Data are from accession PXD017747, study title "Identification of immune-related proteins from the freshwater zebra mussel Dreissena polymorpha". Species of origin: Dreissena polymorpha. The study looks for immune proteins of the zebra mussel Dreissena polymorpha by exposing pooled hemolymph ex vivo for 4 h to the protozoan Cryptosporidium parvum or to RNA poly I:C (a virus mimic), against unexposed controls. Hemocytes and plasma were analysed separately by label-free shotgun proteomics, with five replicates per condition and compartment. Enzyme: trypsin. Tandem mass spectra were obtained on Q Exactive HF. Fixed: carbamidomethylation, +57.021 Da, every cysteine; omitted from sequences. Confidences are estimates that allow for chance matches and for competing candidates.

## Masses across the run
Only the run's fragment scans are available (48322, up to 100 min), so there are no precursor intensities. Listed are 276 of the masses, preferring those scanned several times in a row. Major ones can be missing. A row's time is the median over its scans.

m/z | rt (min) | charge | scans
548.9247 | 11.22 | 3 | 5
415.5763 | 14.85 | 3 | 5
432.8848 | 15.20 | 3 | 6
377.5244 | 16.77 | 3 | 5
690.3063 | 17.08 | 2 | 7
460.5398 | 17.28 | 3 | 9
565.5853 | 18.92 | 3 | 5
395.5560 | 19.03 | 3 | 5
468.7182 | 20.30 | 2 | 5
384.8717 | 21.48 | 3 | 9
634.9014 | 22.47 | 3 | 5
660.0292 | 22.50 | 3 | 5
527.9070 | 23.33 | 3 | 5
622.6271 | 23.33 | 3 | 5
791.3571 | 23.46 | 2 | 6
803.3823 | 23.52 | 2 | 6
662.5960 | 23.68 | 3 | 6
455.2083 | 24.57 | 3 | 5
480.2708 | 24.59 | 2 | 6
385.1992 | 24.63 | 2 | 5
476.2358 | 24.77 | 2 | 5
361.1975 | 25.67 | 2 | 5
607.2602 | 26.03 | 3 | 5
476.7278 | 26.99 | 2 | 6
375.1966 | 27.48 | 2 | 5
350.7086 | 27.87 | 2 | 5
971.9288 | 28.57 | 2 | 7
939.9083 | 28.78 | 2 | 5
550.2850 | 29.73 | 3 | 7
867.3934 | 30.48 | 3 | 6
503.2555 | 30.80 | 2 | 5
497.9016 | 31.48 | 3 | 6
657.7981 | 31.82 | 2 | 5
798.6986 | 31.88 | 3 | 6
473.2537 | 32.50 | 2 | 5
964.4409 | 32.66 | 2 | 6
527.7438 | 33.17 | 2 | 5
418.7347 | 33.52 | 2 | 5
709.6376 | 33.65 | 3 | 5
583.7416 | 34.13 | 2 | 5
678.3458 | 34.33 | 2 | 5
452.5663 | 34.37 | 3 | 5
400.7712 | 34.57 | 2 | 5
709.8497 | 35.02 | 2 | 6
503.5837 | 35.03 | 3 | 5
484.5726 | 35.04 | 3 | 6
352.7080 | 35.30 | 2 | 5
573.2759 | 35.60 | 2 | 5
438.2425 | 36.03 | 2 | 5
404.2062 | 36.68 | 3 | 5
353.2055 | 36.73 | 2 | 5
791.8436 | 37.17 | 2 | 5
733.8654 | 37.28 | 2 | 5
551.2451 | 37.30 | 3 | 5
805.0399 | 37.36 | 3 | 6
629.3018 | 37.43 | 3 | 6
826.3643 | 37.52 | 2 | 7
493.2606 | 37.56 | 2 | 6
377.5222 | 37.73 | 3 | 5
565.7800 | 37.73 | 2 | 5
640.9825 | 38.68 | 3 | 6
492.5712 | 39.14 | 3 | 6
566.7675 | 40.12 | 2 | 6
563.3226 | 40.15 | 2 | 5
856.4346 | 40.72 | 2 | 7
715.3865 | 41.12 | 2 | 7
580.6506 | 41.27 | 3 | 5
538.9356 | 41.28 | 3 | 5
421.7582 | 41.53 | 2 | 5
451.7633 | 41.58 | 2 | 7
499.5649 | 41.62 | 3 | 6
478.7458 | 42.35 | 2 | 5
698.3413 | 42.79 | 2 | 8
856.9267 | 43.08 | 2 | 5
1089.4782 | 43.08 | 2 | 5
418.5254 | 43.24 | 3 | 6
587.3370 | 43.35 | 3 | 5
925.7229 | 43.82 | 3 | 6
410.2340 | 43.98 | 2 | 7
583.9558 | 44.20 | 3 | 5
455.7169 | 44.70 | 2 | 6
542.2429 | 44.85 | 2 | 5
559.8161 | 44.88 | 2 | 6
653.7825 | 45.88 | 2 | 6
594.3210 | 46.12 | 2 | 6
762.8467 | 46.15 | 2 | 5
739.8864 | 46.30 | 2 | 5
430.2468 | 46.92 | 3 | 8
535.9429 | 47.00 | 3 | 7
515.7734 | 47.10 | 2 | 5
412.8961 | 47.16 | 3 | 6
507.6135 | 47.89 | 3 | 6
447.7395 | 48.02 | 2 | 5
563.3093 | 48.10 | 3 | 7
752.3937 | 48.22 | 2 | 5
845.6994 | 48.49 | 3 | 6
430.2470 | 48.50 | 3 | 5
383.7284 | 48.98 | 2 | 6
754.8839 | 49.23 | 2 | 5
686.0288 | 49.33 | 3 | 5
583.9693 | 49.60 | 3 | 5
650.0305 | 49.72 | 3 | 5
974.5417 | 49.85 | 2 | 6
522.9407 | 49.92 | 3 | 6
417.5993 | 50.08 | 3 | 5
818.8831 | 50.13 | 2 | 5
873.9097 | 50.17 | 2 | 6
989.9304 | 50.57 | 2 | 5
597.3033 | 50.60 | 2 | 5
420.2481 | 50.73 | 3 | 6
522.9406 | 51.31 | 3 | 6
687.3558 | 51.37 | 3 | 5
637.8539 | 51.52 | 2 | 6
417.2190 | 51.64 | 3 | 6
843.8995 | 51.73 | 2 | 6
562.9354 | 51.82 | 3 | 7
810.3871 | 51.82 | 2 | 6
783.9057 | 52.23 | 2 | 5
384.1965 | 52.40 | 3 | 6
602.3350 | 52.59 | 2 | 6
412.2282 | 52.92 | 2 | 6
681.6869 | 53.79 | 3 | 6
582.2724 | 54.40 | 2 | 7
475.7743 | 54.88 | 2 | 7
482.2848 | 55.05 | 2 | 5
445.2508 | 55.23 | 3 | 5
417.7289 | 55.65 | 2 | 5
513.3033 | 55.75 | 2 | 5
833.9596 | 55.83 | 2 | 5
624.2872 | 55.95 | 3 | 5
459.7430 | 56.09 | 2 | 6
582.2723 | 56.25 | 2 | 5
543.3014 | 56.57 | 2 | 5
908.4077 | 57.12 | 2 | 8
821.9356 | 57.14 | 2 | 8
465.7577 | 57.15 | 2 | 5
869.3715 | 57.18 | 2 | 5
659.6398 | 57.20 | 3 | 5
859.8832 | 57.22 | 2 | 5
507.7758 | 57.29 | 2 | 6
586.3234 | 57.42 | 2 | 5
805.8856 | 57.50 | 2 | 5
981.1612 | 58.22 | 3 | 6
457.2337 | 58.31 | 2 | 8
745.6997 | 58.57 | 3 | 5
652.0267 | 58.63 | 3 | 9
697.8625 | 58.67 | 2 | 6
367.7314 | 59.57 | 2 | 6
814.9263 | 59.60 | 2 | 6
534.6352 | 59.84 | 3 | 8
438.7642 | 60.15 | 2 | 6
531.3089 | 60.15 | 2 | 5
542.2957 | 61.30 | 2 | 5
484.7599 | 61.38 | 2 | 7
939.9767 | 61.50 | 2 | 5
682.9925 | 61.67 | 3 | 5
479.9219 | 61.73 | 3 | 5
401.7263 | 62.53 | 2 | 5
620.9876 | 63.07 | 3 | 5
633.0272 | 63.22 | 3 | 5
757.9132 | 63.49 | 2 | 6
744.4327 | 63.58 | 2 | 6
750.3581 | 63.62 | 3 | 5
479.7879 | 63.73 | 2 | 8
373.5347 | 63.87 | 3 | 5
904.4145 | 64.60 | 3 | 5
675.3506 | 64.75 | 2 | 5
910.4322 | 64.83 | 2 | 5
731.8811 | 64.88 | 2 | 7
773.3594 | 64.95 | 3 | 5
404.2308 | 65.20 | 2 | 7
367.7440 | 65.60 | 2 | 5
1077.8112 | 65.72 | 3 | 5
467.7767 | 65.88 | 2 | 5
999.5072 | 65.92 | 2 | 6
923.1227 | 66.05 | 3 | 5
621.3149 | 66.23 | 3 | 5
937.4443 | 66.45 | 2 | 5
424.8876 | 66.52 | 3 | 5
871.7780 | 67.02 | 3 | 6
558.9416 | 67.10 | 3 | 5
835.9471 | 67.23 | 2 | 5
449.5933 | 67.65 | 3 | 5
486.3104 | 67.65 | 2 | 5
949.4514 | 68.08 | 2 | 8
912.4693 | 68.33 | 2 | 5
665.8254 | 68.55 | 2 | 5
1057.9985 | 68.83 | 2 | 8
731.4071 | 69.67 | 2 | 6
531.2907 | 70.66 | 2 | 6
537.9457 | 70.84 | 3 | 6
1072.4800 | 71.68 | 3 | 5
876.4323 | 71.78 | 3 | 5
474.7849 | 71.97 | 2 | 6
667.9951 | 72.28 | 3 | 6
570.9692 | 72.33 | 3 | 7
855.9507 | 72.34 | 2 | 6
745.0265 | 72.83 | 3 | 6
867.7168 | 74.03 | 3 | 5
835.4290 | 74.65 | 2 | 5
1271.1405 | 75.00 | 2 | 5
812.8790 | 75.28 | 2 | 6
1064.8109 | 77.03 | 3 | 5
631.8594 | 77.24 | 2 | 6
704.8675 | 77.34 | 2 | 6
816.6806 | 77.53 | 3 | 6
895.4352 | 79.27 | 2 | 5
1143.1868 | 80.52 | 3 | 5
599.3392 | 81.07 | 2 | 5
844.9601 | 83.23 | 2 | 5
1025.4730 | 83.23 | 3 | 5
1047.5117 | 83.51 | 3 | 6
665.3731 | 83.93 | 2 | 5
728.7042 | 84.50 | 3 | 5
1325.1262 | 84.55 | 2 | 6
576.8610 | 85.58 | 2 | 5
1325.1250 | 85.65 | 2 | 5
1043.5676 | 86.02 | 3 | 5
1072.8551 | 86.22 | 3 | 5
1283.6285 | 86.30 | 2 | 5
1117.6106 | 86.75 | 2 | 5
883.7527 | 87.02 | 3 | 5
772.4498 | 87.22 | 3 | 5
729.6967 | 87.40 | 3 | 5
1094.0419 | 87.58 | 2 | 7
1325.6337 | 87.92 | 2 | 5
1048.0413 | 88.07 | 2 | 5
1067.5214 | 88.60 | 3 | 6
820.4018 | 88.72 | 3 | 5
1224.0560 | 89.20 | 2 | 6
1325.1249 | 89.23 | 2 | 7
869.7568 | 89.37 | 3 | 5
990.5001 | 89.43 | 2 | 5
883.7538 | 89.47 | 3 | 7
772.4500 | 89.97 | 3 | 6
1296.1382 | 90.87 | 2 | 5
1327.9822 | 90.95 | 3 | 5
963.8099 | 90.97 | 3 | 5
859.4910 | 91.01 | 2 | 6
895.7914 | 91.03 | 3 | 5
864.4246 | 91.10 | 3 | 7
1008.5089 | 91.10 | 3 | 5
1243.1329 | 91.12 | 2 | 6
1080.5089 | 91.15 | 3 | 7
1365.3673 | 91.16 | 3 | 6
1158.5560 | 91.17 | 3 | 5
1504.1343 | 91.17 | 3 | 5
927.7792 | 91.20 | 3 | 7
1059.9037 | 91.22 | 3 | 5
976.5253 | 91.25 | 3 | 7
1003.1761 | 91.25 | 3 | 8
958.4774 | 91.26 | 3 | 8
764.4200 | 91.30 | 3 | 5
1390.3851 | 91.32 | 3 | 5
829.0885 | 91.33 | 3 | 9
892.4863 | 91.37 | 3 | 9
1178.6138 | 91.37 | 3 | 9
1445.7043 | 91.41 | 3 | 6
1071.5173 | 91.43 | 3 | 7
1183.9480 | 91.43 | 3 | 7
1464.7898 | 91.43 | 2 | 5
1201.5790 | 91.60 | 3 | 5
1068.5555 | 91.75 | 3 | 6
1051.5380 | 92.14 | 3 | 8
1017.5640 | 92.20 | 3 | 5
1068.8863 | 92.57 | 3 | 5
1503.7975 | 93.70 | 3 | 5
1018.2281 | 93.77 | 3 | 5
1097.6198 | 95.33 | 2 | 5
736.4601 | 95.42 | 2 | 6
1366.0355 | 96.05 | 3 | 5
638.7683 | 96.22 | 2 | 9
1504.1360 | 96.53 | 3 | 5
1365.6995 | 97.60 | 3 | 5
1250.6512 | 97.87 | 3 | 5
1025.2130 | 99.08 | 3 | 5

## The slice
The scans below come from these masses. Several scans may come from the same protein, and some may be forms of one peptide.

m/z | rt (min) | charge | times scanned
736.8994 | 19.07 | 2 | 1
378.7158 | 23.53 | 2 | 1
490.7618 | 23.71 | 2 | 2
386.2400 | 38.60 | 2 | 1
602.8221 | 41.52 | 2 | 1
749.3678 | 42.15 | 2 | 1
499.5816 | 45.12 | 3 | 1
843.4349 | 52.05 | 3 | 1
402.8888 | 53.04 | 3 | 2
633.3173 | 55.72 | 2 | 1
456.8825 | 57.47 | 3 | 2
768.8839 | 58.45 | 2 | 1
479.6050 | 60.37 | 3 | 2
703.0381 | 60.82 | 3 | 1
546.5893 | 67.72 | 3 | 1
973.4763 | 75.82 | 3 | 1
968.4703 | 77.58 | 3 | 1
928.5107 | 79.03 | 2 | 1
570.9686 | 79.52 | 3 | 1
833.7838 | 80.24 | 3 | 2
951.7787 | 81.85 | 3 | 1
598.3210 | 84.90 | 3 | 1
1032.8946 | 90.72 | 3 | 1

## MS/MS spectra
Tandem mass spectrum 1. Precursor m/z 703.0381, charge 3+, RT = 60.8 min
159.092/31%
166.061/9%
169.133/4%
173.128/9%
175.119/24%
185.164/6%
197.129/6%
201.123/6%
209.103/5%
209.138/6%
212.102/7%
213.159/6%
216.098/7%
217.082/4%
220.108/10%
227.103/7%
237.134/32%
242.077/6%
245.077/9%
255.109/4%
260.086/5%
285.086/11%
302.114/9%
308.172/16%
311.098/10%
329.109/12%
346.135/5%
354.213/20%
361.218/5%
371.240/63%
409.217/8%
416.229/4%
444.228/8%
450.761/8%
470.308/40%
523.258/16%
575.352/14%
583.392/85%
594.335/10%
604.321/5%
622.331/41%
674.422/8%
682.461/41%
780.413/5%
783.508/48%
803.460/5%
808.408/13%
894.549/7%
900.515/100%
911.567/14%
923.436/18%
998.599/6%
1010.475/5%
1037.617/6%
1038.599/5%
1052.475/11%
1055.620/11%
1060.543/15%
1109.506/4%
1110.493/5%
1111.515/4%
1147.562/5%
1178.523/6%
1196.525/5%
Fragment matches: y1+ = 175.12; y3+ = 371.24; y4+ = 470.31; y5+ = 583.39; y6+ = 682.46; y7+ = 783.51; y8+ = 911.57; y9+ = 998.60; y10+ = 1055.62; b2+ = 237.13; b3+ = 308.17; b4+ = 409.22; b6+ = 523.26; b7+ = 622.33; b8+ = 808.41; b9+ = 923.44; b10+ = 1052.48; b11+ = 1109.51; b12+ = 1196.53; y3-NH3+ = 354.21; y10-H2O+ = 1037.62; y10-NH3+ = 1038.60; b7-H2O+ = 604.32; b12-H2O+ = 1178.52; a2+ = 209.14; a7+ = 594.34; a8+ = 780.41; int(VP-CO) = 169.13; int(TV-CO) = 173.13; int(VI-CO) = 185.16; int(VP) = 197.13; int(TV) = 201.12; int(HA) = 209.10; int(VI) = 213.16; int(SQ) = 216.10; int(DE-CO) = 217.08; int(DE) = 245.08; int(WD) = 302.11; imm(W) = 159.09
Sequence: VHATGGVWDEGSQTVIVPVR
ID confidence: 99%
Protein: C1q domain-containing protein (DPMN_087545, A0A9D4KSK7)

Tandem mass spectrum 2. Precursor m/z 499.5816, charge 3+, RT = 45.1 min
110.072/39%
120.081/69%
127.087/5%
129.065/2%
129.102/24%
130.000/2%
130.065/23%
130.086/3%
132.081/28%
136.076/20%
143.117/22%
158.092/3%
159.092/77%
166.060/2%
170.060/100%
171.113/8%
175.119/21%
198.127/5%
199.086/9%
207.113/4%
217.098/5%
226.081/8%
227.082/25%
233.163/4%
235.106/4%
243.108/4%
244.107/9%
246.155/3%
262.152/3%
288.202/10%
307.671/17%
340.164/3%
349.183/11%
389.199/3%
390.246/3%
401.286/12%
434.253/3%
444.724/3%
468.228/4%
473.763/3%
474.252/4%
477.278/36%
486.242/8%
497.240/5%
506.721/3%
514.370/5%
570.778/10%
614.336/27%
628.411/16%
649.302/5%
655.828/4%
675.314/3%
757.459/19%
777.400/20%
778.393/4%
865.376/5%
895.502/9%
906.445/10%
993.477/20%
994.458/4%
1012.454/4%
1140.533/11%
Fragment matches: y3+ = 390.25; y4+ = 477.28; y5+ = 614.34; y5++ = 307.67; y6+ = 777.40; y6++ = 389.20; y7+ = 906.45; y8+ = 993.48; y8++ = 497.24; y9+ = 1140.53; y9++ = 570.78; y11++ = 655.83; b2+ = 244.11; y1-H2O+ = 129.10; y1-NH3+ = 130.09; y7-H2O++ = 444.72; b4-H2O+ = 486.24; b7-H2O+ = 865.38; int(GL-CO) = 143.12; int(GL) = 171.11; int(FS-CO) = 207.11; int(FS-H2O) = 217.10; int(FS) = 235.11; int(HSSR) = 468.23; imm(H) = 110.07; imm(F) = 120.08; imm(Y) = 136.08; imm(W) = 159.09
Sequence: WGLFSEYHSSRK
ID confidence: 99%
Protein: VWFA domain-containing protein (DPMN_143807, A0A9D4JKC9)

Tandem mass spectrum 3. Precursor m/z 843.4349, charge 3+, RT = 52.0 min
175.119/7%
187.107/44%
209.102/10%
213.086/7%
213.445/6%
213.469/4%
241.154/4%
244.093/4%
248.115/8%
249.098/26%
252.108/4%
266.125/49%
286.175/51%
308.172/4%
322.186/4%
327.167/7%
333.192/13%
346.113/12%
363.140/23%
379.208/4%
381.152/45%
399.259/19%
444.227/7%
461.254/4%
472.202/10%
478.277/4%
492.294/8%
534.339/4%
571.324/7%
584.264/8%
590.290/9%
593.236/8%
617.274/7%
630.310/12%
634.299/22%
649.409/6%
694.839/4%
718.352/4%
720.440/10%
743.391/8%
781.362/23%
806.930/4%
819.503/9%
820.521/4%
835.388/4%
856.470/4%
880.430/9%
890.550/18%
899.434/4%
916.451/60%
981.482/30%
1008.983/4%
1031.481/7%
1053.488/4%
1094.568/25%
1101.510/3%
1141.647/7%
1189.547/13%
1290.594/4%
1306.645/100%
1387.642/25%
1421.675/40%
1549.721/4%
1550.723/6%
Fragment matches: y2+ = 333.19; y3+ = 461.25; y4+ = 590.29; y5+ = 718.35; y7+ = 916.45; y8+ = 1031.48; y10+ = 1189.55; y11+ = 1290.59; y12+ = 1387.64; y18++ = 1008.98; b2+ = 187.11; b3+ = 286.18; b4+ = 399.26; b6+ = 649.41; b7+ = 720.44; b8+ = 819.50; b9+ = 890.55; b11+ = 1141.65; b11++ = 571.32; b16++ = 806.93; y3-NH3+ = 444.23; y7-NH3+ = 899.43; int(HAV) = 308.17; int(LHA) = 322.19; int(PTQ) = 327.17; int(HAVA) = 379.21; int(PTGTD) = 472.20; int(PTQEQ) = 584.26
Sequence: SVVILHAVAHNPTGTDPTQEQWK
ID confidence: 99%
Protein: Aspartate aminotransferase (DPMN_164092, A0A9D4ESB0)
Apparently also in the isolation window: HQDPDITVFPTCTR, charge 2, m/z 843.90; its peaks: y1+ = 175.12; b2+ = 266.13; b3+ = 381.15; y5+ = 634.30; y6+ = 781.36; y7+ = 880.43; y8+ = 981.48; y9+ = 1094.57; y11+ = 1306.65; y12+ = 1421.68; y13+ = 1549.72

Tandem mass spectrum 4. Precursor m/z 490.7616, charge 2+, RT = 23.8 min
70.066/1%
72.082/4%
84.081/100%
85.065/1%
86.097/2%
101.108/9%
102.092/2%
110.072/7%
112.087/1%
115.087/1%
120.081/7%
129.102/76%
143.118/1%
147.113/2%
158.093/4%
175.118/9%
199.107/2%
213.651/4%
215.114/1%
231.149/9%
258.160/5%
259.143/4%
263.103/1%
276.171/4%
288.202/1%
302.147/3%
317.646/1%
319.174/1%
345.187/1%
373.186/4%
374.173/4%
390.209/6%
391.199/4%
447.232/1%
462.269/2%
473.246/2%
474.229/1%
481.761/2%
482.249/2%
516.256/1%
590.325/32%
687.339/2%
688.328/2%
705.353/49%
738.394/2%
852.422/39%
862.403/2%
Fragment matches: y1+ = 175.12; y3+ = 319.17; y4+ = 390.21; y6+ = 590.33; y7+ = 705.35; y8+ = 852.42; b2+ = 276.17; b3+ = 391.20; y1-NH3+ = 158.09; y2-NH3+ = 215.11; y3-NH3+ = 302.15; y5-NH3+ = 474.23; y7-H2O+ = 687.34; y7-NH3+ = 688.33; b2-H2O+ = 258.16; b2-NH3+ = 259.14; b3-H2O+ = 373.19; b3-NH3+ = 374.17; a1+ = 101.11; precursor-H2O++ = 481.76; precursor-NH3++ = 482.25; int(FD) = 263.10; imm(V) = 72.08; imm(K-NH3) = 84.08; imm(R-NH3) = 112.09; imm(F) = 120.08
Sequence: KFDVTASGR
ID confidence: 75%
Alternative assignments: something unlisted (25%)

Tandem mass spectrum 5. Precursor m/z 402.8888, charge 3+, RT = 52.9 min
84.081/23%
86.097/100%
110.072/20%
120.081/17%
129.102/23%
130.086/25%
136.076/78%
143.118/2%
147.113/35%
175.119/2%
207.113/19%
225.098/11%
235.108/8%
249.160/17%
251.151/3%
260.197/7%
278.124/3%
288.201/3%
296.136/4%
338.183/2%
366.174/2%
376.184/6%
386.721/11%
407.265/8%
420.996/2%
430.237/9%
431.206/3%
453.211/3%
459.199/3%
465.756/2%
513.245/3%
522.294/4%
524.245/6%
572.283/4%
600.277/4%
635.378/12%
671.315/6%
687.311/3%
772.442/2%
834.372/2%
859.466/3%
Fragment matches: y1+ = 147.11; y2+ = 260.20; y3+ = 407.27; y4+ = 522.29; y5+ = 635.38; y6+ = 772.44; y6++ = 386.72; y7+ = 859.47; y7++ = 430.24; y8++ = 465.76; b5+ = 572.28; y1-H2O+ = 129.10; y1-NH3+ = 130.09; a2+ = 249.16; int(YA-CO) = 207.11; int(SH) = 225.10; int(YA) = 235.11; int(HI) = 251.15; int(ASH-H2O) = 278.12; int(ASH) = 296.14; int(SHI) = 338.18; int(HID) = 366.17; int(IDF) = 376.18; int(SHID) = 453.21; int(YASH) = 459.20; int(HIDF) = 513.25; imm(K-NH3) = 84.08; imm(L/I) = 86.10; imm(H) = 110.07; imm(F) = 120.08; imm(Y) = 136.08
Sequence: LYASHIDFIK
ID confidence: 99%
Protein: Nudix hydrolase domain-containing protein (DPMN_008342, A0A9D4MZ36)

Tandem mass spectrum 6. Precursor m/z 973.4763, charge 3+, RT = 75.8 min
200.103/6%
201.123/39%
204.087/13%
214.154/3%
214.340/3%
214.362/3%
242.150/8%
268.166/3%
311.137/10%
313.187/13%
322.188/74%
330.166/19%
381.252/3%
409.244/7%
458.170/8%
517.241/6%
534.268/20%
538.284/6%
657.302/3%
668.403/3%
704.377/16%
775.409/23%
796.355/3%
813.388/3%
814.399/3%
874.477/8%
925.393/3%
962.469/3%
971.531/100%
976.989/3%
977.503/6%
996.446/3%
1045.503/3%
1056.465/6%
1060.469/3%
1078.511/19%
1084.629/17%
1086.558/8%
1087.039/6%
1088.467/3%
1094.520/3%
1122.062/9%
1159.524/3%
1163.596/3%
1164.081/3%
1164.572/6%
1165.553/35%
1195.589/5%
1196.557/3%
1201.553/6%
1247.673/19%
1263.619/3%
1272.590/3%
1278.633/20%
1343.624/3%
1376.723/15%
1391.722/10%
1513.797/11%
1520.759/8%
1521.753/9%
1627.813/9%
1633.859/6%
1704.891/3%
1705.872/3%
Fragment matches: y2+ = 322.19; y4+ = 534.27; y6+ = 704.38; y7+ = 775.41; y8+ = 874.48; y9+ = 971.53; y10+ = 1084.63; y11+ = 1247.67; y12+ = 1376.72; y13+ = 1513.80; y14+ = 1627.81; y19++ = 1086.56; y20++ = 1122.06; y21++ = 1195.59; b2+ = 201.12; b3+ = 330.17; y4-NH3+ = 517.24; y17-NH3++ = 976.99; int(AQ) = 200.10; int(AGL) = 242.15; int(PVA) = 268.17; int(LPVA) = 381.25
Sequence: TVEAQM[+15.9949]ASDQTLNHEYLPVAGLPDFR
ID confidence: 99%
Protein: Aspartate aminotransferase (DPMN_164092, A0A9D4ESB0)

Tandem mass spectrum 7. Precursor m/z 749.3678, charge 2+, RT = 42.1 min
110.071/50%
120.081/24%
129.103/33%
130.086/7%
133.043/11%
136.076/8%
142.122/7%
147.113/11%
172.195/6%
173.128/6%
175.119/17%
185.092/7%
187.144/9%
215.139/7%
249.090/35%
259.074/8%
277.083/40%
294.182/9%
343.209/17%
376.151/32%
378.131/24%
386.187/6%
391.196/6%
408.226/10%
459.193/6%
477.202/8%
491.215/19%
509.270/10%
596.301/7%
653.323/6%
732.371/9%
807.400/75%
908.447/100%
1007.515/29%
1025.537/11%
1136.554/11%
Fragment matches: y1+ = 147.11; y2+ = 294.18; y3+ = 408.23; y4+ = 509.27; y5+ = 596.30; y6+ = 653.32; y8+ = 807.40; y9+ = 908.45; y10+ = 1007.52; y11+ = 1136.55; b2+ = 215.14; b4+ = 491.22; y1-H2O+ = 129.10; y1-NH3+ = 130.09; y3-NH3+ = 391.20; y7-H2O+ = 732.37; a2+ = 187.14; int(TM[+15.9949]) = 249.09; int(M[+15.9949]E-H2O) = 259.07; int(M[+15.9949]E) = 277.08; int(M[+15.9949]EV) = 376.15; int(TM[+15.9949]E) = 378.13; int(TM[+15.9949]EV) = 477.20; imm(F) = 120.08
Sequence: LTM[+15.9949]EVTGPGSTNFK
ID confidence: 99%
Protein: VWFA domain-containing protein (DPMN_143807, A0A9D4JKC9)

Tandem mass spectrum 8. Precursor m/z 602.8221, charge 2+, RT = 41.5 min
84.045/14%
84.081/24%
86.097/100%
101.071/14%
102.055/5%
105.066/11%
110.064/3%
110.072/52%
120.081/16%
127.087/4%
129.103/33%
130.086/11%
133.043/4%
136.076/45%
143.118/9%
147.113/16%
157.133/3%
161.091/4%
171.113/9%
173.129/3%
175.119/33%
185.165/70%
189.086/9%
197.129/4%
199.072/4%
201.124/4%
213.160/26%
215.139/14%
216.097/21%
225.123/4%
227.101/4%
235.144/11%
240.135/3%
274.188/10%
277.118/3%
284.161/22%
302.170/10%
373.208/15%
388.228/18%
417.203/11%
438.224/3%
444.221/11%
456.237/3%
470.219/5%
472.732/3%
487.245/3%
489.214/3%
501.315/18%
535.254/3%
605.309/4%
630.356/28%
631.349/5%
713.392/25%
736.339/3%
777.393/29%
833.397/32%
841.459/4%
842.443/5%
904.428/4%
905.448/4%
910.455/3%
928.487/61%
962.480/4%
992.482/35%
Fragment matches: y1+ = 175.12; y2+ = 274.19; y3+ = 388.23; y4+ = 501.32; y5+ = 630.36; y6+ = 777.39; y7+ = 905.45; y8+ = 992.48; b2+ = 213.16; y6-CH4SO+ = 713.39; y7-H2O++ = 444.22; y8-CH4SO+ = 928.49; a2+ = 185.17; imm(E-H2O) = 84.05; imm(L/I) = 86.10; imm(Q) = 101.07; imm(E) = 102.06
Sequence: VLSQM[+15.9949]ELNVR
ID confidence: 99%
Protein: Aspartate aminotransferase (DPMN_164092, A0A9D4ESB0)
Apparently also in the isolation window: STIAPMVQCAK, charge 2, m/z 603.30; its peaks: y1+ = 147.11; b2+ = 189.09; b3+ = 302.17; b4+ = 373.21; y5+ = 605.31; y7+ = 833.40

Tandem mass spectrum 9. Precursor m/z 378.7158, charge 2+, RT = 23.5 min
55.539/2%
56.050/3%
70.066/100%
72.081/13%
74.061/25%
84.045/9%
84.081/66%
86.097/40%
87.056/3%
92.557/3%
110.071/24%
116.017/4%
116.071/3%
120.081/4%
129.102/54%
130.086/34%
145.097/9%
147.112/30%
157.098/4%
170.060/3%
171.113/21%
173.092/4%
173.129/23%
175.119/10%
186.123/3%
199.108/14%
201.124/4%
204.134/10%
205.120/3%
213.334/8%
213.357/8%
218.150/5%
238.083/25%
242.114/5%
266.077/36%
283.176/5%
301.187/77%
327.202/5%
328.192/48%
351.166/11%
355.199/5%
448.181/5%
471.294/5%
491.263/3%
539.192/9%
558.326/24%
Fragment matches: y1+ = 147.11; y2+ = 204.13; y3+ = 301.19; y5+ = 471.29; y6+ = 558.33; y7++ = 328.19; b2+ = 199.11; y1-H2O+ = 129.10; y1-NH3+ = 130.09; y2-H2O+ = 186.12; y3-H2O+ = 283.18; a1+ = 74.06; a2+ = 171.11; int(PSG) = 242.11; int(PSGL) = 355.20; imm(P) = 70.07; imm(K-NH3) = 84.08; imm(L/I) = 86.10
Sequence: TPSGLPGK
ID confidence: 99%
Protein: Uncharacterized protein (DPMN_064730, A0A9D4CCR3)

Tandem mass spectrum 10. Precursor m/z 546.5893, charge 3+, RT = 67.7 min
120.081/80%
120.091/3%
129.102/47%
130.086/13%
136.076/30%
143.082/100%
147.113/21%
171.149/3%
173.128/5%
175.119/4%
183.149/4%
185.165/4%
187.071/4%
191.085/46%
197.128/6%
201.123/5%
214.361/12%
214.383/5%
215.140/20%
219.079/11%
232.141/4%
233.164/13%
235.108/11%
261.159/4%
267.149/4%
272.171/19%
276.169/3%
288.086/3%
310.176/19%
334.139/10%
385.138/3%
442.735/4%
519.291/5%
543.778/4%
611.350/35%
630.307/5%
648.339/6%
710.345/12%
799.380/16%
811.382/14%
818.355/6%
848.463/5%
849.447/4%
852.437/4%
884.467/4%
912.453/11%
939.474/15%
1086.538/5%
Fragment matches: y1+ = 147.11; y2+ = 310.18; y7+ = 811.38; y8+ = 939.47; y9+ = 1086.54; y9++ = 543.78; y12++ = 710.35; b2+ = 219.08; y1-H2O+ = 129.10; y1-NH3+ = 130.09; a2+ = 191.09; int(TV-CO) = 173.13; int(AD) = 187.07; int(TV) = 201.12; int(FK) = 276.17; int(ADF) = 334.14; imm(F) = 120.08; imm(Y) = 136.08
Sequence: SMADFFKDGETVYK
ID confidence: 90%
Protein: Nudix hydrolase domain-containing protein (DPMN_008342, A0A9D4MZ36)

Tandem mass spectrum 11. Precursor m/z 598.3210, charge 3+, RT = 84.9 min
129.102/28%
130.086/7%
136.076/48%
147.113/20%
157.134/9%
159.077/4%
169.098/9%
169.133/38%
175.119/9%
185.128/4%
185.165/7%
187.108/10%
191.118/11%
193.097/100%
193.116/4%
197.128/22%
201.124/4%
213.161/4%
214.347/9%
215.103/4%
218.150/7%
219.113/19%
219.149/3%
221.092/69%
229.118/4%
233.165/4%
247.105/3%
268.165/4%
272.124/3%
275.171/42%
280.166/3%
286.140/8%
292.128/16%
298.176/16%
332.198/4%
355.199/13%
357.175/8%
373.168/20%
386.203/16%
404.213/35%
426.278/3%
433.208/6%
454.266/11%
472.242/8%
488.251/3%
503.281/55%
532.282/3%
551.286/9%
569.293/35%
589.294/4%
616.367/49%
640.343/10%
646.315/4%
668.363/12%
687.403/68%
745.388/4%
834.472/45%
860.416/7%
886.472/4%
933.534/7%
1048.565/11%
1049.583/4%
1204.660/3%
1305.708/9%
Fragment matches: y1+ = 147.11; y2+ = 218.15; y3+ = 275.17; y4+ = 404.21; y5+ = 503.28; y6+ = 616.37; y7+ = 687.40; y8+ = 834.47; y9+ = 933.53; y10+ = 1048.57; y12+ = 1204.66; y13+ = 1305.71; b2+ = 221.09; b3+ = 292.13; b5+ = 488.25; b6+ = 589.29; b7+ = 646.32; b8+ = 745.39; b9+ = 860.42; y1-H2O+ = 129.10; y1-NH3+ = 130.09; y2-NH3+ = 201.12; y4-H2O+ = 386.20; a2+ = 193.10; int(AI-CO) = 157.13; int(TG) = 159.08; int(AP) = 169.10; int(PV-CO) = 169.13; int(AI) = 185.13; int(IV-CO) = 185.17; int(VD-CO) = 187.11; int(FA-CO) = 191.12; int(PV) = 197.13; int(IV) = 213.16; int(VD) = 215.10; int(FA) = 219.11; int(VE) = 229.12; int(APV) = 268.17; int(GVD) = 272.12; int(PVT-H2O) = 280.17; int(VEG) = 286.14; int(PVT) = 298.18; int(FAI) = 332.20; int(PVTG) = 355.20; int(VEGA) = 357.18; int(DVFA) = 433.21; int(PVTGV) = 454.27; int(PVTGVD) = 569.29; imm(Y) = 136.08
Sequence: GYAPVTGVDVFAIVEGAK
ID confidence: 99%
Protein: VWFA domain-containing protein (DPMN_143807, A0A9D4JKC9)

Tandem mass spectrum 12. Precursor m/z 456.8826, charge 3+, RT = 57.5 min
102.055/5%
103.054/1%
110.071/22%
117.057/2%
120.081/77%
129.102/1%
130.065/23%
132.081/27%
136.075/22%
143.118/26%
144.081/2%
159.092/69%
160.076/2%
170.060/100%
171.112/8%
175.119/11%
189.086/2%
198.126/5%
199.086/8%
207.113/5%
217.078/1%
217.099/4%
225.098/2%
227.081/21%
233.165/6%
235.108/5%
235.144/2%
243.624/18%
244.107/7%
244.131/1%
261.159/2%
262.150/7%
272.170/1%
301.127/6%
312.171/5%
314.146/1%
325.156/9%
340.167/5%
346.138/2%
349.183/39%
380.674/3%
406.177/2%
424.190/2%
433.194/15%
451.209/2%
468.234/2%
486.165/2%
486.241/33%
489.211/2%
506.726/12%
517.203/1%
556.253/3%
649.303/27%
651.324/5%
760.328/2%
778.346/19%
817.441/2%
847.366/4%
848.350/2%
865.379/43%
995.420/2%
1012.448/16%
Against scan 2, the neutral mass is about 128.10 Da lighter. Shared peaks include scan 2's b2+. Shifted by that mass, divided by the ion's charge: that scan's y3+ to 262.15 (y2+ here), y4+ to 349.18 (y3+ here), y5+ to 486.24 (y4+ here), y5++ to 243.62 (y4++ here), y6+ to 649.30 (y5+ here).
Fragment matches: y1+ = 175.12; y2+ = 262.15; y3+ = 349.18; y4+ = 486.24; y4++ = 243.62; y5+ = 649.30; y5++ = 325.16; y6+ = 778.35; y7+ = 865.38; y7++ = 433.19; y8+ = 1012.45; y8++ = 506.73; b2+ = 244.11; y4-H2O+ = 468.23; y4-NH3++ = 235.11; y6-H2O++ = 380.67; y7-H2O+ = 847.37; y7-NH3+ = 848.35; y7-H2O++ = 424.19; y8-NH3+ = 995.42; precursor-NH3+++ = 451.21; int(GL-CO) = 143.12; int(GL) = 171.11; int(HS) = 225.10; int(LF-CO) = 233.17; int(LF) = 261.16; int(YH) = 301.13; int(SEYH) = 517.20; imm(E) = 102.06; imm(H) = 110.07; imm(F) = 120.08; imm(Y) = 136.08; imm(W) = 159.09
Sequence: WGLFSEYHSSR
ID confidence: 99%
Protein: VWFA domain-containing protein (DPMN_143807, A0A9D4JKC9)

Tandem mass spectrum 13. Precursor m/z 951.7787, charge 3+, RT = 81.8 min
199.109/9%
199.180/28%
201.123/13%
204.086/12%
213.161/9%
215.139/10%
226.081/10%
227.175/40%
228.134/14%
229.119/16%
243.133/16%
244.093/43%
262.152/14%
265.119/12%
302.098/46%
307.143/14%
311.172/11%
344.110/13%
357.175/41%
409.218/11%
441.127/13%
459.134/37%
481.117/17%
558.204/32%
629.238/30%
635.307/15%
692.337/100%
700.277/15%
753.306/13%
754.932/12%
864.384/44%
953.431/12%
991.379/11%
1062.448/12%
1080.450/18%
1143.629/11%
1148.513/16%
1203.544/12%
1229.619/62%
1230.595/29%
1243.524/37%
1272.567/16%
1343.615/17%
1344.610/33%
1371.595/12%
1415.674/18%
Fragment matches: y2+ = 262.15; y3+ = 409.22; y5+ = 635.31; y6+ = 692.34; y8+ = 864.38; y10+ = 1080.45; y11+ = 1243.52; y12+ = 1371.60; b2+ = 227.18; y10-H2O+ = 1062.45; a2+ = 199.18
Sequence: LLLTYAGEEFEDVQYESGDGPEFSR picked at isotope +2
ID confidence: 90%
Protein: glutathione transferase (DPMN_000405, A0A9D4MI64)

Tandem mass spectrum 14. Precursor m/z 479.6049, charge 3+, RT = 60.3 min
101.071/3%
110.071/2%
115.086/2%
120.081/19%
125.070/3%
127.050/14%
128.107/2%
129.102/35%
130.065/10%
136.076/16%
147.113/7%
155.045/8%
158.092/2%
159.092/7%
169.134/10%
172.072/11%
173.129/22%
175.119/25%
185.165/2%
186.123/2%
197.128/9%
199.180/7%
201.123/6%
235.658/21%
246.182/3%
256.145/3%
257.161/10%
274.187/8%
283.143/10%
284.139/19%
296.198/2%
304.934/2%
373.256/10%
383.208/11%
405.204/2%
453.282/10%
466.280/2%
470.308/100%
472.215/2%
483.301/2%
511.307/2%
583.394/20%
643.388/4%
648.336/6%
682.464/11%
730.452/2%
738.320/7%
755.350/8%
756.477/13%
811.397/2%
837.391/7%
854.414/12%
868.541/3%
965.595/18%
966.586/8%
Fragment matches: y1+ = 175.12; y2+ = 274.19; y3+ = 373.26; y4+ = 470.31; y4++ = 235.66; y5+ = 583.39; y6+ = 682.46; y7+ = 868.54; y8+ = 965.60; y8++ = 483.30; b2+ = 172.07; b5+ = 472.22; b7+ = 755.35; b8+ = 854.41; y1-NH3+ = 158.09; y2-NH3+ = 257.16; y4-NH3+ = 453.28; b2-NH3+ = 155.05; b7-NH3+ = 738.32; b8-NH3+ = 837.39; int(PV-CO) = 169.13; int(GK) = 186.12; int(PV) = 197.13; int(PW-CO) = 256.15; int(PW) = 284.14; int(PVV) = 296.20; int(PWV) = 383.21; imm(W) = 159.09
Sequence: GNDGKPWVLPVVR
ID confidence: 99%
Protein: Aspartate aminotransferase (DPMN_164092, A0A9D4ESB0)

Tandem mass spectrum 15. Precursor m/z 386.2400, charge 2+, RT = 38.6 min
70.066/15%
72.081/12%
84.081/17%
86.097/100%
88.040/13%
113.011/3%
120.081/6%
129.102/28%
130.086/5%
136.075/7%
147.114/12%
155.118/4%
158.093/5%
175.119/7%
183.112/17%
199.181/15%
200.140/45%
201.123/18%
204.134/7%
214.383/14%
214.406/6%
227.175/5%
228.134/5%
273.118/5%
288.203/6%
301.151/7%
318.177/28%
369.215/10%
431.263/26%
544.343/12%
Fragment matches: y1+ = 147.11; y2+ = 204.13; y3+ = 318.18; y4+ = 431.26; y5+ = 544.34; b2+ = 228.13; y1-H2O+ = 129.10; y1-NH3+ = 130.09; y3-NH3+ = 301.15; a2+ = 200.14; int(LL-CO) = 199.18; int(LL) = 227.18; imm(K-NH3) = 84.08; imm(L/I) = 86.10
Sequence: NLLINGK
ID confidence: 90%
Protein: glutathione transferase (DPMN_000405, A0A9D4MI64)

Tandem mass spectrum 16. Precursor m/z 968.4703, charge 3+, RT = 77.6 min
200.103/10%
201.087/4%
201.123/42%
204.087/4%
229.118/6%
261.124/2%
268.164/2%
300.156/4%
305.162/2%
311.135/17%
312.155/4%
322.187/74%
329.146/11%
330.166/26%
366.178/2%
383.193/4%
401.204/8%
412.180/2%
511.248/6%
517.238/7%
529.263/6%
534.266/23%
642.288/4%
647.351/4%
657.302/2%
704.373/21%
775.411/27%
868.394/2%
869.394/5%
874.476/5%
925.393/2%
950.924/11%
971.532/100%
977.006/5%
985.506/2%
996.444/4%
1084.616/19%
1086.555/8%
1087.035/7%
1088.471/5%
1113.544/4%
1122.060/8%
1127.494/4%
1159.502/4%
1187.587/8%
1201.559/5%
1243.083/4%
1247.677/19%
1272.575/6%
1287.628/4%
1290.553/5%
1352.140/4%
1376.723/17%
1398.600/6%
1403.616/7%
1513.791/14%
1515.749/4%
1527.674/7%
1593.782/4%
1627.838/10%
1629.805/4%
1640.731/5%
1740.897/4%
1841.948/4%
Fragment matches: y2+ = 322.19; y4+ = 534.27; y5+ = 647.35; y6+ = 704.37; y7+ = 775.41; y8+ = 874.48; y9+ = 971.53; y10+ = 1084.62; y11+ = 1247.68; y12+ = 1376.72; y13+ = 1513.79; y14+ = 1627.84; y15+ = 1740.90; y16+ = 1841.95; y17++ = 985.51; y20++ = 1122.06; y21++ = 1187.59; b2+ = 201.12; b3+ = 330.17; b4+ = 401.20; b5+ = 529.26; y2-NH3+ = 305.16; y4-NH3+ = 517.24; y17-NH3++ = 977.01; y20-NH3++ = 1113.54; b3-H2O+ = 312.16; b4-H2O+ = 383.19; b5-H2O+ = 511.25; b6-H2O+ = 642.29; int(AQ) = 200.10; int(EA) = 201.09; int(VE) = 229.12; int(PVA) = 268.16; int(VEA) = 300.16; int(EAQ-H2O) = 311.14; int(EAQ) = 329.15
Sequence: TVEAQMASDQTLNHEYLPVAGLPDFR picked at isotope +1
ID confidence: 80%
Alternative assignments: something unlisted (20%)
Protein: Aspartate aminotransferase (DPMN_164092, A0A9D4ESB0), if the peptide is right

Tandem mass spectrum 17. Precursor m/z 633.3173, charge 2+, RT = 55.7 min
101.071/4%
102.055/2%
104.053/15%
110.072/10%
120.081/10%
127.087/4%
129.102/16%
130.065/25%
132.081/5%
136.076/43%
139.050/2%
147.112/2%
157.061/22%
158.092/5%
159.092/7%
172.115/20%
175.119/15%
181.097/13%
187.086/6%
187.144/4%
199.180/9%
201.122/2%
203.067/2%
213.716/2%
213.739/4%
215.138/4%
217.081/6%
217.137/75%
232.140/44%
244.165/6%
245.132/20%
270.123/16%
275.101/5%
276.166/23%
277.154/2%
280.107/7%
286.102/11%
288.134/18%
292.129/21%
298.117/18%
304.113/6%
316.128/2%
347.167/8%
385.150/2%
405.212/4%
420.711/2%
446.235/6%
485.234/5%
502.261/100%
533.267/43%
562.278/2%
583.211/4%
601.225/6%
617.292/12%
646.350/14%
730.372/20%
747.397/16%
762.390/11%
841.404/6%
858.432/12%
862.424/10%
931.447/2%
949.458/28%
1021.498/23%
Fragment matches: y1+ = 175.12; y2+ = 276.17; y3+ = 405.21; y4+ = 502.26; y5+ = 617.29; y6+ = 730.37; y7+ = 858.43; y8+ = 1021.50; b2+ = 245.13; y1-NH3+ = 158.09; y4-NH3+ = 485.23; y7-NH3+ = 841.40; y7-H2O++ = 420.71; a2+ = 217.14; int(IY) = 277.15; int(YQ) = 292.13; imm(Q) = 101.07; imm(E) = 102.06; imm(M) = 104.05; imm(Y) = 136.08
Sequence: MIYQLDPETR
ID confidence: 90%
Protein: Uncharacterized protein (DPMN_064730, A0A9D4CCR3)
Apparently also in the isolation window: EWSDTISVDGR, charge 2, m/z 632.79; its peaks: y2+ = 232.14; b2+ = 316.13; y3+ = 347.17; y4+ = 446.24; y5+ = 533.27; y6+ = 646.35; y7+ = 747.40; y8+ = 862.42; y9+ = 949.46

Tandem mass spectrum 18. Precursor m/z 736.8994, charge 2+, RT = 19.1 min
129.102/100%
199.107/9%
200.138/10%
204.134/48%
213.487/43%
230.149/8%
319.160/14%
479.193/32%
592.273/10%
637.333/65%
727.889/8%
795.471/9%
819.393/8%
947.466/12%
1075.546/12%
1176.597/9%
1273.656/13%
Fragment matches: y2+ = 204.13; y3+ = 319.16; y4+ = 479.19; y5+ = 592.27; y7+ = 819.39; y8+ = 947.47; y9+ = 1075.55; y10+ = 1176.60; y11+ = 1273.66; y11++ = 637.33; b2+ = 200.14; y1-H2O+ = 129.10; precursor-H2O++ = 727.89; int(PT) = 199.11; int(TK) = 230.15
Sequence: KAPTKQNLLCN[+0.9840]GK
ID confidence: 99%
Protein: VWFA domain-containing protein (DPMN_143807, A0A9D4JKC9)

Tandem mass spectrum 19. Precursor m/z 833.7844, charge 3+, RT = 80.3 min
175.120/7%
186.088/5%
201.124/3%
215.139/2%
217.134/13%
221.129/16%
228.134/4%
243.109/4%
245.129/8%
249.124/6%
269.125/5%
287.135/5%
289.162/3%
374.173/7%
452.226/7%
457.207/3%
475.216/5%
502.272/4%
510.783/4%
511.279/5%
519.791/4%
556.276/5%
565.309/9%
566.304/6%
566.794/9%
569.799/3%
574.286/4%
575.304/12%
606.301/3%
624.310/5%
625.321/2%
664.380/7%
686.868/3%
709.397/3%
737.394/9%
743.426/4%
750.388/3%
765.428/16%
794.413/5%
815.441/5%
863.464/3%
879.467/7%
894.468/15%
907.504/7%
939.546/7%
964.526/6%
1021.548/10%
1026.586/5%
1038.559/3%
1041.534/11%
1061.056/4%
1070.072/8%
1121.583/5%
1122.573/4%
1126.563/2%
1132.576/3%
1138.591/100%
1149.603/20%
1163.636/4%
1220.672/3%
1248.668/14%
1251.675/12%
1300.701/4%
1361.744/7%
Fragment matches: y1+ = 175.12; y2+ = 289.16; y3+ = 452.23; y4+ = 565.31; y5+ = 664.38; y6+ = 765.43; y7+ = 894.47; y8+ = 1041.53; y9+ = 1138.59; y9++ = 569.80; y10+ = 1251.68; b2+ = 186.09; b3+ = 287.14; b6+ = 624.31; b7+ = 737.39; b8+ = 794.41; b9+ = 907.50; b10+ = 1021.55; b10++ = 511.28; b11+ = 1149.60; b11++ = 575.30; b12+ = 1248.67; b13+ = 1361.74; b3-H2O+ = 269.13; b6-H2O+ = 606.30; b10-H2O++ = 502.27; b11-NH3+ = 1132.58; b11-H2O++ = 566.30; b11-NH3++ = 566.79; a7+ = 709.40; a12+ = 1220.67; int(LS) = 201.12; int(TL) = 215.14; int(PF-CO) = 217.13; int(LN) = 228.13; int(NQ) = 243.11; int(PF) = 245.13; int(PFE) = 374.17; int(PFET) = 475.22; int(PFETV) = 574.29
Sequence: ANTLSHIGLNQVIPFETVIYNR
ID confidence: 99%
Protein: C1q domain-containing protein (DPMN_087545, A0A9D4KSK7)

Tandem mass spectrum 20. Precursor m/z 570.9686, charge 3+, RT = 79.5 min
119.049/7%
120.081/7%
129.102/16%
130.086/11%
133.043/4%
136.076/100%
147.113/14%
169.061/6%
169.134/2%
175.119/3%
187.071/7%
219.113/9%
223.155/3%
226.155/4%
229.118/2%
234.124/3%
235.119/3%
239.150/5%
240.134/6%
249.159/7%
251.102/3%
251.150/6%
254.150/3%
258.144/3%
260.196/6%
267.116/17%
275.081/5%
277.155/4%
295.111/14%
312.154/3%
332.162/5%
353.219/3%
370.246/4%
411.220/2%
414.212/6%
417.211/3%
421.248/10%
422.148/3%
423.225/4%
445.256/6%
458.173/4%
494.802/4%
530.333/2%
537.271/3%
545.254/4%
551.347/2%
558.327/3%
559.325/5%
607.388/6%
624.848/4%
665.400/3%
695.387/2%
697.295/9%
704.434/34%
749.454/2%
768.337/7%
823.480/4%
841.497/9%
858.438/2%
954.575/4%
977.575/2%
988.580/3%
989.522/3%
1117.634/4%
Fragment matches: y1+ = 147.11; y2+ = 260.20; y5+ = 607.39; y6+ = 704.43; y7+ = 841.50; y7++ = 421.25; y8+ = 954.58; y9+ = 1117.63; y9++ = 559.33; y10++ = 624.85; b2+ = 187.07; y1-H2O+ = 129.10; y1-NH3+ = 130.09; y7-H2O+ = 823.48; b2-H2O+ = 169.06; int(LH-CO) = 223.16; int(HP) = 235.12; int(LY-CO) = 249.16; int(LH) = 251.15; int(YM-CO) = 267.12; int(LY) = 277.16; int(YM) = 295.11; int(PSF) = 332.16; int(YLH) = 414.21; int(YMY) = 458.17; int(MYLH) = 545.25; int(PSFLL) = 558.33; imm(F) = 120.08; imm(Y) = 136.08
Sequence: EGLYMYLHPSFLLK
ID confidence: 99%
Protein: VWFA domain-containing protein (DPMN_143807, A0A9D4JKC9)

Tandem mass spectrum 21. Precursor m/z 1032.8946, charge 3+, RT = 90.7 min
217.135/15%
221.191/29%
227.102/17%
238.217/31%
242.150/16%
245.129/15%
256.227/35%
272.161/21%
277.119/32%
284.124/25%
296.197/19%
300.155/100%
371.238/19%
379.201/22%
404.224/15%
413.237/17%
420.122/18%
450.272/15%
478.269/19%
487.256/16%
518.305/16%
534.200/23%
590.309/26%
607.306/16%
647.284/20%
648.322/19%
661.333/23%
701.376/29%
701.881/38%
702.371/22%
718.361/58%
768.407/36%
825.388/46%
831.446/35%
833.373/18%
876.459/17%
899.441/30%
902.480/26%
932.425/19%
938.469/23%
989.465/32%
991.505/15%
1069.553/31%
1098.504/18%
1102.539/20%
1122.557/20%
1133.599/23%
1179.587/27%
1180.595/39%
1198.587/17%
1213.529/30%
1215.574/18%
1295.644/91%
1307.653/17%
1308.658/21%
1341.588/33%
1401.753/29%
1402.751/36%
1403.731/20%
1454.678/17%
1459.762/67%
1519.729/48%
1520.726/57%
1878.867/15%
Fragment matches: y9+ = 1133.60; y13+ = 1459.76; b2+ = 245.13; a2+ = 217.14
Sequence: MILQLEPVTVLTGELPGTAQFTLQNLNR
ID confidence: 30%
Alternative assignments: something unlisted (70%)
Protein: Uncharacterized protein (DPMN_064730, A0A9D4CCR3), if the peptide is right

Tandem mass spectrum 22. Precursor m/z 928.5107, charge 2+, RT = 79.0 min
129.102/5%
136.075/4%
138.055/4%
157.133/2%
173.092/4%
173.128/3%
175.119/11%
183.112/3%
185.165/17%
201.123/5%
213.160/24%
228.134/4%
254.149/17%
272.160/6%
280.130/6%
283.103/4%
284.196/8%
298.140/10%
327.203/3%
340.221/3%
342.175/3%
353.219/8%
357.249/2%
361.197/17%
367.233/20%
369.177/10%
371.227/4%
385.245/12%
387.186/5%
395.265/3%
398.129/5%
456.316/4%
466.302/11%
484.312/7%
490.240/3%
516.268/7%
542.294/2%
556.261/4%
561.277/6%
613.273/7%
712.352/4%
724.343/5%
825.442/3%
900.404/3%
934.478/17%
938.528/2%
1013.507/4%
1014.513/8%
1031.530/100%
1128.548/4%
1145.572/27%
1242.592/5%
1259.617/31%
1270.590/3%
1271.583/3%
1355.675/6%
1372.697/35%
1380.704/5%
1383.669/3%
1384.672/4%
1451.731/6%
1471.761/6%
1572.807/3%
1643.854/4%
Fragment matches: y1+ = 175.12; y2+ = 361.20; y3+ = 490.24; y4+ = 561.28; y5+ = 724.34; y7+ = 934.48; y8+ = 1031.53; y8++ = 516.27; y9+ = 1145.57; y10+ = 1259.62; y11+ = 1372.70; y12+ = 1471.76; y13+ = 1572.81; y14+ = 1643.85; b2+ = 213.16; b3+ = 284.20; b4+ = 385.25; b5+ = 484.31; y9-NH3+ = 1128.55; y10-NH3+ = 1242.59; y11-NH3+ = 1355.68; b4-H2O+ = 367.23; b5-H2O+ = 466.30; a2+ = 185.17; a4+ = 357.25; a5+ = 456.32; int(AT) = 173.09; int(TV-CO) = 173.13; int(TV-H2O) = 183.11; int(TV) = 201.12; int(LN) = 228.13; int(VAT-H2O) = 254.15; int(VAT) = 272.16; int(VLN) = 327.20; int(LNN) = 342.18; int(VATV) = 371.23; int(PPLYA) = 542.29; imm(Y) = 136.08
Sequence: IVATVLNNPPLYAEWR
ID confidence: 99%
Protein: Aspartate aminotransferase (DPMN_164092, A0A9D4ESB0)

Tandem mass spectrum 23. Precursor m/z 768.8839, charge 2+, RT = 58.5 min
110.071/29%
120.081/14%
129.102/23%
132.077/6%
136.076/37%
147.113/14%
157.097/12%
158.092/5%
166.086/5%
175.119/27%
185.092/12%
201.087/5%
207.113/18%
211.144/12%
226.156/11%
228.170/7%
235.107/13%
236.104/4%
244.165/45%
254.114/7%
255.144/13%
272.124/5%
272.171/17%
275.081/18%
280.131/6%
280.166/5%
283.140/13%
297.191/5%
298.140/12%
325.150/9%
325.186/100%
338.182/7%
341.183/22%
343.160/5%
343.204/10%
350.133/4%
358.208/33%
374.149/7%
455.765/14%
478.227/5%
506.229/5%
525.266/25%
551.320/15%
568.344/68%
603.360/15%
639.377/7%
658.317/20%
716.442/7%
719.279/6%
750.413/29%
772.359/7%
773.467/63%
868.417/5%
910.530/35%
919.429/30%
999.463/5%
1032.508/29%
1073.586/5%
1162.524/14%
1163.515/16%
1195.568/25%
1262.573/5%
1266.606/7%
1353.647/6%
Fragment matches: y1+ = 175.12; y2+ = 272.17; y3+ = 343.20; y5+ = 603.36; y6+ = 716.44; y7+ = 773.47; y8+ = 910.53; y8++ = 455.77; y9+ = 1073.59; b2+ = 235.11; b3+ = 350.13; y1-NH3+ = 158.09; y2-NH3+ = 255.14; a2+ = 207.11; imm(H) = 110.07; imm(F) = 120.08; imm(Y) = 136.08
Sequence: AYDNYHGLFIAPR
ID confidence: 99%
Protein: C1q domain-containing protein (DPMN_087545, A0A9D4KSK7)

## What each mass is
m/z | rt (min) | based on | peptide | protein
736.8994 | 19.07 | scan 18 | KAPTKQNLLCN[+0.9840]GK | VWFA domain-containing protein (A0A9D4JKC9)
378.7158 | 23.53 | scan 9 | TPSGLPGK | Uncharacterized protein (A0A9D4CCR3)
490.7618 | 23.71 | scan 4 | KFDVTASGR (uncertain) | -
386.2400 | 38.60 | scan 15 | NLLINGK | glutathione transferase (A0A9D4MI64)
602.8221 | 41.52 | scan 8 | VLSQM[+15.9949]ELNVR | Aspartate aminotransferase (A0A9D4ESB0)
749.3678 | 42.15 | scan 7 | LTM[+15.9949]EVTGPGSTNFK | VWFA domain-containing protein (A0A9D4JKC9)
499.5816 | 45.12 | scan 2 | WGLFSEYHSSRK | VWFA domain-containing protein (A0A9D4JKC9)
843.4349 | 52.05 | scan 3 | SVVILHAVAHNPTGTDPTQEQWK | Aspartate aminotransferase (A0A9D4ESB0)
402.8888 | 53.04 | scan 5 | LYASHIDFIK | Nudix hydrolase domain-containing protein (A0A9D4MZ36)
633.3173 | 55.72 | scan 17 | MIYQLDPETR | Uncharacterized protein (A0A9D4CCR3)
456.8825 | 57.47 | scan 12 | WGLFSEYHSSR | VWFA domain-containing protein (A0A9D4JKC9)
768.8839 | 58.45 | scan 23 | AYDNYHGLFIAPR | C1q domain-containing protein (A0A9D4KSK7)
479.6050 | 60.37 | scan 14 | GNDGKPWVLPVVR | Aspartate aminotransferase (A0A9D4ESB0)
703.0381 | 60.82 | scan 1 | VHATGGVWDEGSQTVIVPVR | C1q domain-containing protein (A0A9D4KSK7)
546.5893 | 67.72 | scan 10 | SMADFFKDGETVYK | Nudix hydrolase domain-containing protein (A0A9D4MZ36)
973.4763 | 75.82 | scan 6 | TVEAQM[+15.9949]ASDQTLNHEYLPVAGLPDFR | Aspartate aminotransferase (A0A9D4ESB0)
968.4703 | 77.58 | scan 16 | TVEAQMASDQTLNHEYLPVAGLPDFR picked at isotope +1 (uncertain) | Aspartate aminotransferase (A0A9D4ESB0), if the peptide is right
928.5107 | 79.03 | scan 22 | IVATVLNNPPLYAEWR | Aspartate aminotransferase (A0A9D4ESB0)
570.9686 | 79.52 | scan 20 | EGLYMYLHPSFLLK | VWFA domain-containing protein (A0A9D4JKC9)
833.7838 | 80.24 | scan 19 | ANTLSHIGLNQVIPFETVIYNR | C1q domain-containing protein (A0A9D4KSK7)
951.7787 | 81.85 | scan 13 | LLLTYAGEEFEDVQYESGDGPEFSR picked at isotope +2 | glutathione transferase (A0A9D4MI64)
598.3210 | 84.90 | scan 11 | GYAPVTGVDVFAIVEGAK | VWFA domain-containing protein (A0A9D4JKC9)
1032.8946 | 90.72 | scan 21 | MILQLEPVTVLTGELPGTAQFTLQNLNR (only a guess) | Uncharacterized protein (A0A9D4CCR3), if the peptide is right

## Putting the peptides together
- Scans 1, 19 and 23: 3 peptides of C1q domain-containing protein (DPMN_087545, A0A9D4KSK7). These scans cover residues 101-122, 125-137 and 170-189 of its 222 residues.
- Scans 2, 7, 11, 12, 18 and 20: 6 peptides of VWFA domain-containing protein (DPMN_143807, A0A9D4JKC9). These scans cover residues 117-130, 152-163, 255-267, 532-545 and 616-633 of its 908 residues.
- Scans 3, 6, 8, 14 and 22: 5 peptides of Aspartate aminotransferase (DPMN_164092, A0A9D4ESB0). These scans cover residues 41-79, 177-199, 276-285 and 298-313 of its 412 residues. Scan 16 may belong here too.
- Scans 5 and 10: 2 peptides of Nudix hydrolase domain-containing protein (DPMN_008342, A0A9D4MZ36). These scans cover residues 197-210 and 264-273 of its 283 residues.
- Scans 9 and 17: 2 peptides of Uncharacterized protein (DPMN_064730, A0A9D4CCR3). These scans cover residues 224-233 and 298-305 of its 392 residues. Scan 21 may belong here too.
- Scans 13 and 15: 2 peptides of glutathione transferase (DPMN_000405, A0A9D4MI64). These scans cover residues 18-42 and 206-212 of its 217 residues.